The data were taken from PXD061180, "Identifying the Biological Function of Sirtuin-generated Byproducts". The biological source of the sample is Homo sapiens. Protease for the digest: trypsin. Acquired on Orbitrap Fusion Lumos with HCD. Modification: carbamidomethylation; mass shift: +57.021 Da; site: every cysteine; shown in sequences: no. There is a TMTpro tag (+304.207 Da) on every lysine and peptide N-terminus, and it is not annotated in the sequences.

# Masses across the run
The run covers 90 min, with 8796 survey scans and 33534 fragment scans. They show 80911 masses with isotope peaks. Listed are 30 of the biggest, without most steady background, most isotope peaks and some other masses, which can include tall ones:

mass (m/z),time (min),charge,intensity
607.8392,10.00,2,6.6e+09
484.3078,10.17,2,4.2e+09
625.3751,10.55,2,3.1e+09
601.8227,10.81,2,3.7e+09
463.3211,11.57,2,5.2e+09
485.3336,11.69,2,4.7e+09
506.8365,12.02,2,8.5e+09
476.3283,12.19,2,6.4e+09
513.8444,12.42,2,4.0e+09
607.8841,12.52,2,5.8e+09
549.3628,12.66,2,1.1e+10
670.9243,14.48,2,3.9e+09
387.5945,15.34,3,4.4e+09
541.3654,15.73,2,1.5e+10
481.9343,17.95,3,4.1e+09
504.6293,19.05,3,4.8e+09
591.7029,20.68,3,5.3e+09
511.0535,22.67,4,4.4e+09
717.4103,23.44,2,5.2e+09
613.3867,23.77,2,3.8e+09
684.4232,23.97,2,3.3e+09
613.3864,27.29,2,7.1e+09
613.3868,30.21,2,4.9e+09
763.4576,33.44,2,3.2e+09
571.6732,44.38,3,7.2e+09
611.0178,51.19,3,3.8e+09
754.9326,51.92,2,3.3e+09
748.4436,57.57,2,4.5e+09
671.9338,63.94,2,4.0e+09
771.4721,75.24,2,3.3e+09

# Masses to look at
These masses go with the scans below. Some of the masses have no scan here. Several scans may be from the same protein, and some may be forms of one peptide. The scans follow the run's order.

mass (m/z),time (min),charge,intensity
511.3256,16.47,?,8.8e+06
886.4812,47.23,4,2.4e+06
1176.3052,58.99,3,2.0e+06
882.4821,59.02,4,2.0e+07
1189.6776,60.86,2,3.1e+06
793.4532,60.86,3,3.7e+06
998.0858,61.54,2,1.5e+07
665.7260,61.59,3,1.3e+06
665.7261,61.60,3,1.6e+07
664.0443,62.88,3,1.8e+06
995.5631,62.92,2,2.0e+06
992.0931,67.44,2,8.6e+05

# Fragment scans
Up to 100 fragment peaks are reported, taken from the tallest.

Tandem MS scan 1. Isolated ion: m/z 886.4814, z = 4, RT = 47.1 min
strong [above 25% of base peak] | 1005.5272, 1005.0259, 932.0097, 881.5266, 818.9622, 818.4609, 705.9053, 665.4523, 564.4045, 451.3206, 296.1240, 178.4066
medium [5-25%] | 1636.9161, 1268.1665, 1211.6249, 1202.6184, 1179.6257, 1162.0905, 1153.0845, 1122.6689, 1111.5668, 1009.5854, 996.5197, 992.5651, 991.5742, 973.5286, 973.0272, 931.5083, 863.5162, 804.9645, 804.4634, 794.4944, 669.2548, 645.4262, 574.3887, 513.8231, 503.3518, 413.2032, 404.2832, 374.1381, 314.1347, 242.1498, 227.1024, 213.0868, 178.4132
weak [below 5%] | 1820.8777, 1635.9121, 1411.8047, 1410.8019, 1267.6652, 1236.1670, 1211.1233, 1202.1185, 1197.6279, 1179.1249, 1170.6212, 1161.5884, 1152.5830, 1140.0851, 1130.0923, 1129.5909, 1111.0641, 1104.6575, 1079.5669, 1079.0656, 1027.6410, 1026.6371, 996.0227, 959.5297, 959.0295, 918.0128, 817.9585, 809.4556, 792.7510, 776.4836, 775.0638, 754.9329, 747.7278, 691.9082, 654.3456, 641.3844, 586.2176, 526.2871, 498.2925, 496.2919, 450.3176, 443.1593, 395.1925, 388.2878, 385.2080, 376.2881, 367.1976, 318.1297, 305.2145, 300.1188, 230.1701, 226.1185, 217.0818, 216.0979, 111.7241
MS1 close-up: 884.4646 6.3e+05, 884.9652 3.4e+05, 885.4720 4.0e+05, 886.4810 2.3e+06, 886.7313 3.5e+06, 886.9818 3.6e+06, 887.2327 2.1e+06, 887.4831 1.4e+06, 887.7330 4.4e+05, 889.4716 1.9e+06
Top candidate: VVAAPQRPGTEPQPEM(ox)PDTVLQSETLK [very strong, 99%]
Source protein: Mitochondrial proton/calcium exchanger protein (LETM1, O95202)
Fragment matches: 451.3206 is y1, 564.4045 is y2, 665.4523 is y3, 794.4944 is y4, 881.5266 is y5, 1009.5854 is y6, 1122.6689 is y7, 404.2832 is b1, 503.3518 is b2, 574.3887 is b3, 645.4262 is b4, 1026.6371 is b7, 513.8231 is b7²⁺, 641.3844 is b10²⁺, 1410.8019 is b11, 705.9053 is b11²⁺, 1635.9121 is b13, 818.4609 is b13²⁺, 931.5083 is b15²⁺, 1005.0259 is b16²⁺, 1111.0641 is b18²⁺, 1161.5884 is b19²⁺, 1211.1233 is b20²⁺, 1267.6652 is b21²⁺, 776.4836 is y4-H2O, 863.5162 is y5-H2O, 991.5742 is y6-H2O, 992.5651 is y6-NH3, 496.2919 is y6-H2O²⁺, 1104.6575 is y7-H2O, 809.4556 is b13-H2O²⁺, 996.0227 is b16-H2O²⁺, 996.5197 is b16-NH3²⁺, 1152.5830 is b19-H2O²⁺, 1153.0845 is b19-NH3²⁺, 1202.1185 is b20-H2O²⁺, 1202.6184 is b20-NH3²⁺, 376.2881 is a1, 213.0868 is PD internal, 216.0979 is QS internal, 217.0818 is DT internal, 226.1185 is PQ internal, 227.1024 is EP internal, 242.1498 is LQ internal, 296.1240 is PDT-H2O internal, 300.1188 is SET-H2O internal, 314.1347 is PDT internal, 318.1297 is SET internal, 374.1381 is PEM(ox) internal, 413.2032 is PDTV internal, 526.2871 is PDTVL internal, 586.2176 is PEM(ox)PD internal, 654.3456 is PDTVLQ internal, 305.2145 is cleaved tag, 818.9622 is b13²⁺+i, 932.0097 is b15²⁺+i, 1005.5272 is b16²⁺+i, 1027.6410 is b7+i, 1111.5668 is b18²⁺+i, 1268.1665 is b21²⁺+i, 1411.8047 is b11+i, 1636.9161 is b13+i

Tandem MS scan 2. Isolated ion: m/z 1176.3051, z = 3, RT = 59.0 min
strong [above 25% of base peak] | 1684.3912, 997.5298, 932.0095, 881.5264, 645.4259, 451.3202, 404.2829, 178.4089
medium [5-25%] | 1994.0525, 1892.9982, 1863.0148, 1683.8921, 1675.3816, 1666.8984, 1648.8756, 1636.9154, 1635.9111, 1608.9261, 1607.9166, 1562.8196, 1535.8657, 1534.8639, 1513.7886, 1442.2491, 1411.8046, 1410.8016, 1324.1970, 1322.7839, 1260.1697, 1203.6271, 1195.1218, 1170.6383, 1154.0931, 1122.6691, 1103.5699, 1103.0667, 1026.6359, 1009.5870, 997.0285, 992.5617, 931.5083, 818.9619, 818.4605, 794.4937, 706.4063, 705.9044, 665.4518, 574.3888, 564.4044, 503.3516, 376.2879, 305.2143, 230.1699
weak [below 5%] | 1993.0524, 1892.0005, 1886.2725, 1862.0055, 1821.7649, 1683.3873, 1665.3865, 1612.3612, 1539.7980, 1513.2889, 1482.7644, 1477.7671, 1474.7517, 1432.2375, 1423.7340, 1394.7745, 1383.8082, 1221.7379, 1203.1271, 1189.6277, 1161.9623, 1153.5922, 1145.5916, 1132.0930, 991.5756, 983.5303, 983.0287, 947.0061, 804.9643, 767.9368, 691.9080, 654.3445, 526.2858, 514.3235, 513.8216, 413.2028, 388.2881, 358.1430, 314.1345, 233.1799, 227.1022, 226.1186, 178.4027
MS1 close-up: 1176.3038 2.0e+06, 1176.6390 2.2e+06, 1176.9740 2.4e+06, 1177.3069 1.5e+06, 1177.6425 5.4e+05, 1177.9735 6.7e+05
Compared with scan 1, this peptide measures about 16.00 Da lighter. Recurring here: that scan's b15²⁺, y1, y2, y3, y4, y5, y6 and y7. Shifted by that mass, divided by the ion's charge: scan 1's b16²⁺ to 997.0285, b18²⁺ to 1103.0667, b19²⁺ to 1153.5922, b20²⁺ to 1203.1271.
Top candidate: VVAAPQRPGTEPQPEMPDTVLQSETLK [very strong, 99%]
Source protein: Mitochondrial proton/calcium exchanger protein (LETM1, O95202)
Fragment matches: 451.3202 is y1, 564.4044 is y2, 665.4518 is y3, 794.4937 is y4, 881.5264 is y5, 1009.5870 is y6, 1122.6691 is y7, 1221.7379 is y8, 1322.7839 is y9, 1534.8639 is y11, 767.9368 is y11²⁺, 1892.0005 is y14, 404.2829 is b1, 503.3516 is b2, 574.3888 is b3, 645.4259 is b4, 1026.6359 is b7, 513.8216 is b7²⁺, 1410.8016 is b11, 705.9044 is b11²⁺, 1635.9111 is b13, 818.4605 is b13²⁺, 1862.0055 is b15, 931.5083 is b15²⁺, 1993.0524 is b16, 997.0285 is b16²⁺, 1103.0667 is b18²⁺, 1153.5922 is b19²⁺, 1203.1271 is b20²⁺, 991.5756 is y6-H2O, 992.5617 is y6-NH3, 1648.8756 is y12-NH3, 376.2879 is a1, 1607.9166 is a13, 1170.6383 is precursor-NH3³⁺, 226.1186 is PQ internal, 227.1022 is EP internal, 314.1345 is PDT internal, 358.1430 is PEM internal, 413.2028 is PDTV internal, 526.2858 is PDTVL internal, 654.3445 is PDTVLQ internal, 305.2143 is cleaved tag, 514.3235 is b7²⁺+i, 706.4063 is b11²⁺+i, 818.9619 is b13²⁺+i, 932.0095 is b15²⁺+i, 997.5298 is b16²⁺+i, 1154.0931 is b19²⁺+i, 1203.6271 is b20²⁺+i, 1411.8046 is b11+i, 1535.8657 is y11+i, 1608.9261 is a13+i, 1636.9154 is b13+i, 1863.0148 is b15+i, 1892.9982 is y14+i, 1994.0525 is b16+i

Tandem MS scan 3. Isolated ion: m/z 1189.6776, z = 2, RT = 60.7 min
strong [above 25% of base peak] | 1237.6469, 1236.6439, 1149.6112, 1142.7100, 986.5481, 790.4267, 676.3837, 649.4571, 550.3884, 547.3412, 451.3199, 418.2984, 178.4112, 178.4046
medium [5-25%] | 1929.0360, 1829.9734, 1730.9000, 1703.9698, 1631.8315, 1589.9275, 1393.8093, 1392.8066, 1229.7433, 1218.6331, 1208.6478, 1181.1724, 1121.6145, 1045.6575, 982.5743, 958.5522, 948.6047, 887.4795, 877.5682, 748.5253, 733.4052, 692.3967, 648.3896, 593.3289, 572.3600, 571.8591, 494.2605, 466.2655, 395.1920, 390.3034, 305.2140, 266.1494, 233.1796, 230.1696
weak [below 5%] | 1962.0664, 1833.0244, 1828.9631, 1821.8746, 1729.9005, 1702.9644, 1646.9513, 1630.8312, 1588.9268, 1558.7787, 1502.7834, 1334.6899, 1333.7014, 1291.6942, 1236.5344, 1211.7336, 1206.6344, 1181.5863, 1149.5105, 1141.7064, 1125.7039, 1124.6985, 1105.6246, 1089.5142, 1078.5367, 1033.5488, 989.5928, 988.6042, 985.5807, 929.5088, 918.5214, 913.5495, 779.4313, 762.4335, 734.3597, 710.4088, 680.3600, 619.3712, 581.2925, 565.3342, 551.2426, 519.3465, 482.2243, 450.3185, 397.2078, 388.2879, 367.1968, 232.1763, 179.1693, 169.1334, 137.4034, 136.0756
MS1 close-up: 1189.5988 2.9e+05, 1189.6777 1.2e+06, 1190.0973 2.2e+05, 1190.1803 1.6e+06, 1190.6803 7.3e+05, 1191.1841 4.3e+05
Top candidate: LEEGGPVYSPPAEVVVK [very strong, 99%]
Source protein: Mitochondrial proton/calcium exchanger protein (LETM1, O95202)
Fragment matches: 451.3199 is y1, 550.3884 is y2, 649.4571 is y3, 748.5253 is y4, 877.5682 is y5, 948.6047 is y6, 1045.6575 is y7, 1142.7100 is y8, 571.8591 is y8²⁺, 1229.7433 is y9, 1392.8066 is y10, 1588.9268 is y12, 1702.9644 is y14, 418.2984 is b1, 547.3412 is b2, 676.3837 is b3, 733.4052 is b4, 790.4267 is b5, 887.4795 is b6, 986.5481 is b7, 1149.6112 is b8, 1236.6439 is b9, 1333.7014 is b10, 1630.8312 is b13, 1729.9005 is b14, 1828.9631 is b15, 1124.6985 is y8-H2O, 1211.7336 is y9-H2O, 1218.6331 is b9-H2O, 390.3034 is a1, 519.3465 is a2, 648.3896 is a3, 762.4335 is a5, 958.5522 is a7, 1121.6145 is a8, 1208.6478 is a9, 1181.1724 is precursor-NH3²⁺, 266.1494 is PPA internal, 395.1920 is PPAE internal, 397.2078 is PAEV internal, 494.2605 is PPAEV internal, 593.3289 is PPAEVV internal, 136.0756 is immonium Y, 305.2140 is cleaved tag, 572.3600 is y8²⁺+i, 1125.7039 is y8-H2O+i, 1237.6469 is b9+i, 1393.8093 is y10+i, 1631.8315 is b13+i, 1703.9698 is y14+i, 1730.9000 is b14+i

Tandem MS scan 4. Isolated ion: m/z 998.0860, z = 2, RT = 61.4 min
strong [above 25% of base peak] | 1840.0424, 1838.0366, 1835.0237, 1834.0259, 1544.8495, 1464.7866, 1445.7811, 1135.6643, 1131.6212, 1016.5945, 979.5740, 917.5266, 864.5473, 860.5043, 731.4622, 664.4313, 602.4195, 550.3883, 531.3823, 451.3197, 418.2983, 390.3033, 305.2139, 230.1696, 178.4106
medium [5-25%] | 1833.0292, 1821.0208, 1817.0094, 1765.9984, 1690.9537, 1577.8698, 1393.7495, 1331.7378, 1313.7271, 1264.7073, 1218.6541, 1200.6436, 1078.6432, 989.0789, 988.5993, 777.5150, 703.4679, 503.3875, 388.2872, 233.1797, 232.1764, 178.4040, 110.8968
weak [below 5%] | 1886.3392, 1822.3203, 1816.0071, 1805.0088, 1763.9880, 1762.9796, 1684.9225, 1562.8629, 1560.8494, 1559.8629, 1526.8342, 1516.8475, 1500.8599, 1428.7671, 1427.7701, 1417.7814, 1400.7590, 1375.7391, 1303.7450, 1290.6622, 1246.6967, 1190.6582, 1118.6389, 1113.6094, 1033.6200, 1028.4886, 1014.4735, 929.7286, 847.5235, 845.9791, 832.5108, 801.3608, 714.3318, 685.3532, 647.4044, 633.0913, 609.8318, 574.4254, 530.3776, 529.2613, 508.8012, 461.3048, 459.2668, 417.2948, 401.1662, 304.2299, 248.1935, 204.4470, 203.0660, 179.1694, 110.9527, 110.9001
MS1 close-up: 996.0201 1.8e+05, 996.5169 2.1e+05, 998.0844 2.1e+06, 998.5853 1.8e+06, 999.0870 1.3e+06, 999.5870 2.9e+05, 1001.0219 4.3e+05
Top candidate: LIAEEGVDSLNVK [very strong, 99%]
Source protein: Mitochondrial proton/calcium exchanger protein (LETM1, O95202)
Fragment matches: 451.3197 is y1, 550.3883 is y2, 664.4313 is y3, 777.5150 is y4, 864.5473 is y5, 979.5740 is y6, 1078.6432 is y7, 1135.6643 is y8, 1264.7073 is y9, 1393.7495 is y10, 1464.7866 is y11, 1577.8698 is y12, 418.2983 is b1, 531.3823 is b2, 602.4195 is b3, 731.4622 is b4, 860.5043 is b5, 917.5266 is b6, 1016.5945 is b7, 1131.6212 is b8, 1218.6541 is b9, 1331.7378 is b10, 1445.7811 is b11, 1544.8495 is b12, 647.4044 is y3-NH3, 847.5235 is y5-NH3, 1118.6389 is y8-NH3, 1246.6967 is y9-H2O, 1375.7391 is y10-H2O, 1559.8629 is y12-H2O, 1560.8494 is y12-NH3, 1113.6094 is b8-H2O, 1200.6436 is b9-H2O, 1313.7271 is b10-H2O, 1427.7701 is b11-H2O, 1526.8342 is b12-H2O, 390.3033 is a1, 503.3875 is a2, 574.4254 is a3, 703.4679 is a4, 832.5108 is a5, 988.5993 is a7, 1190.6582 is a9, 1303.7450 is a10, 1417.7814 is a11, 1516.8475 is a12, 989.0789 is precursor-H2O²⁺, 203.0660 is DS internal, 401.1662 is EGVD internal, 305.2139 is cleaved tag, 1428.7671 is b11-H2O+i

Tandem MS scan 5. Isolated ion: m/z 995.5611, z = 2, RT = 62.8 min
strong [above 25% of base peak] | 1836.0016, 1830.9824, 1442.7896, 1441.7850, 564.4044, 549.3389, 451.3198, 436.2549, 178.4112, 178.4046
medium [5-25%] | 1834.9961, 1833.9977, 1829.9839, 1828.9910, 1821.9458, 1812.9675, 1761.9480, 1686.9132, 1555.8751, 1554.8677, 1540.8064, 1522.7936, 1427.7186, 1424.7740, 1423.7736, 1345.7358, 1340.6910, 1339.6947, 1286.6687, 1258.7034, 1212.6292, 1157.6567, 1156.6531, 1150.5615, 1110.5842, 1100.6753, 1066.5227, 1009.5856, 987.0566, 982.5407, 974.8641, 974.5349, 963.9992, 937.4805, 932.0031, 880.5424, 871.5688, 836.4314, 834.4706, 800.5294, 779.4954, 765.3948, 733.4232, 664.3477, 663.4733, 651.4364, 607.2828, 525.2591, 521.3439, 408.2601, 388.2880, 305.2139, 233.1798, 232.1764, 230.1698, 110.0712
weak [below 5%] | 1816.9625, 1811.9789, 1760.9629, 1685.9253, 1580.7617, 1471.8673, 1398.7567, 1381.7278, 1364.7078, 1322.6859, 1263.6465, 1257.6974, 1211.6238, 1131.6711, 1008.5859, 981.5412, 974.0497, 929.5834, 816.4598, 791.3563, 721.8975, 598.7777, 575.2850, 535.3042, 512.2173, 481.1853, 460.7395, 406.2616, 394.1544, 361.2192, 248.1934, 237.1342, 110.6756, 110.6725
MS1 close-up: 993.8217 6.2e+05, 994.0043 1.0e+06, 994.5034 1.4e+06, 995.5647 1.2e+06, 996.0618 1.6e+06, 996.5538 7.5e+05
Top candidate: MLPSTFETQSLK [very strong, 99%]
Source protein: Mitochondrial proton/calcium exchanger protein (LETM1, O95202)
Fragment matches: 451.3198 is y1, 564.4044 is y2, 651.4364 is y3, 779.4954 is y4, 880.5424 is y5, 1009.5856 is y6, 1156.6531 is y7, 1257.6974 is y8, 1441.7850 is y10, 1554.8677 is y11, 436.2549 is b1, 549.3389 is b2, 733.4232 is b4, 834.4706 is b5, 981.5412 is b6, 1110.5842 is b7, 1211.6238 is b8, 1339.6947 is b9, 1423.7736 is y10-H2O, 816.4598 is b5-H2O, 408.2601 is a1, 521.3439 is a2, 987.0566 is precursor-NH3²⁺, 305.2139 is cleaved tag, 1157.6567 is y7+i, 1340.6910 is b9+i, 1424.7740 is y10-H2O+i

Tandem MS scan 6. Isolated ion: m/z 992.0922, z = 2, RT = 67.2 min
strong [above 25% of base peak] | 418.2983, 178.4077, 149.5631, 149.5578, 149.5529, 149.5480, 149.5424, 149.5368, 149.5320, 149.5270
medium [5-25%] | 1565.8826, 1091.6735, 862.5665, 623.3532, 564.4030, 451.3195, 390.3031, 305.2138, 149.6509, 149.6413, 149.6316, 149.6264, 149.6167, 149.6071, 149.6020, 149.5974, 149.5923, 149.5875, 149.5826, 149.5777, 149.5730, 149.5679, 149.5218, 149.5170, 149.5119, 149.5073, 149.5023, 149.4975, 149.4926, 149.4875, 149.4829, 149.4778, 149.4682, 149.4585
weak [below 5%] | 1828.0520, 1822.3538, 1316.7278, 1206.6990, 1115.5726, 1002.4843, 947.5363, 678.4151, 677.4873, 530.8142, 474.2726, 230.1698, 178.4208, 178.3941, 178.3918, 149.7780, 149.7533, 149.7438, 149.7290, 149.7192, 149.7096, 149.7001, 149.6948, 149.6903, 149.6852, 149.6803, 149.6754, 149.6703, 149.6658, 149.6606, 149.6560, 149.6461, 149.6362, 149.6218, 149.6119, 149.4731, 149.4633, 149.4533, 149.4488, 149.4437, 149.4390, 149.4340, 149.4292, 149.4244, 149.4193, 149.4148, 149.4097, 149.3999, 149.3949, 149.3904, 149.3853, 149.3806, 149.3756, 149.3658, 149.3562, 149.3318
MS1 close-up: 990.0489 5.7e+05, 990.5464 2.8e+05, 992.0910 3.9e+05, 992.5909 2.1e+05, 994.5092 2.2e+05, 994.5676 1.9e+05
Top candidate: IPYVDTQGQLIK [strong, 85%]; something else [very weak, 15%]
Source protein: UDP-N-acetylhexosamine pyrophosphorylase (UAP1, Q16222)
Fragment matches: 451.3195 is y1, 564.4030 is y2, 677.4873 is y3, 862.5665 is y5, 1091.6735 is y7, 1206.6990 is y8, 1565.8826 is y11, 418.2983 is b1, 678.4151 is b3, 390.3031 is a1, 305.2138 is cleaved tag

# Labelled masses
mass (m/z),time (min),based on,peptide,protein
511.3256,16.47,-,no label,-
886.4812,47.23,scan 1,VVAAPQRPGTEPQPEM(ox)PDTVLQSETLK,LETM1
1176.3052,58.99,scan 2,VVAAPQRPGTEPQPEMPDTVLQSETLK,LETM1
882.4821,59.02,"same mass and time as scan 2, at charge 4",VVAAPQRPGTEPQPEMPDTVLQSETLK,LETM1
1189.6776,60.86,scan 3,LEEGGPVYSPPAEVVVK,LETM1
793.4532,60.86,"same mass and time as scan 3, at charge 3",LEEGGPVYSPPAEVVVK,LETM1
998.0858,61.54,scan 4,LIAEEGVDSLNVK,LETM1
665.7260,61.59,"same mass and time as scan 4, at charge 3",LIAEEGVDSLNVK,LETM1
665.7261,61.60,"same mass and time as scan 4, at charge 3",LIAEEGVDSLNVK,LETM1
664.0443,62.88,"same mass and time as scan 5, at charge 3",MLPSTFETQSLK,LETM1
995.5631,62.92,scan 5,MLPSTFETQSLK,LETM1
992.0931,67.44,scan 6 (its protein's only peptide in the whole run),IPYVDTQGQLIK,UAP1 (rests on one peptide)

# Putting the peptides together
- Scans 1, 2, 3, 4 and 5: 4 peptides of Mitochondrial proton/calcium exchanger protein (LETM1, O95202). These scans cover residues 134-150, 235-246, 361-373 and 500-526 of its 739 residues.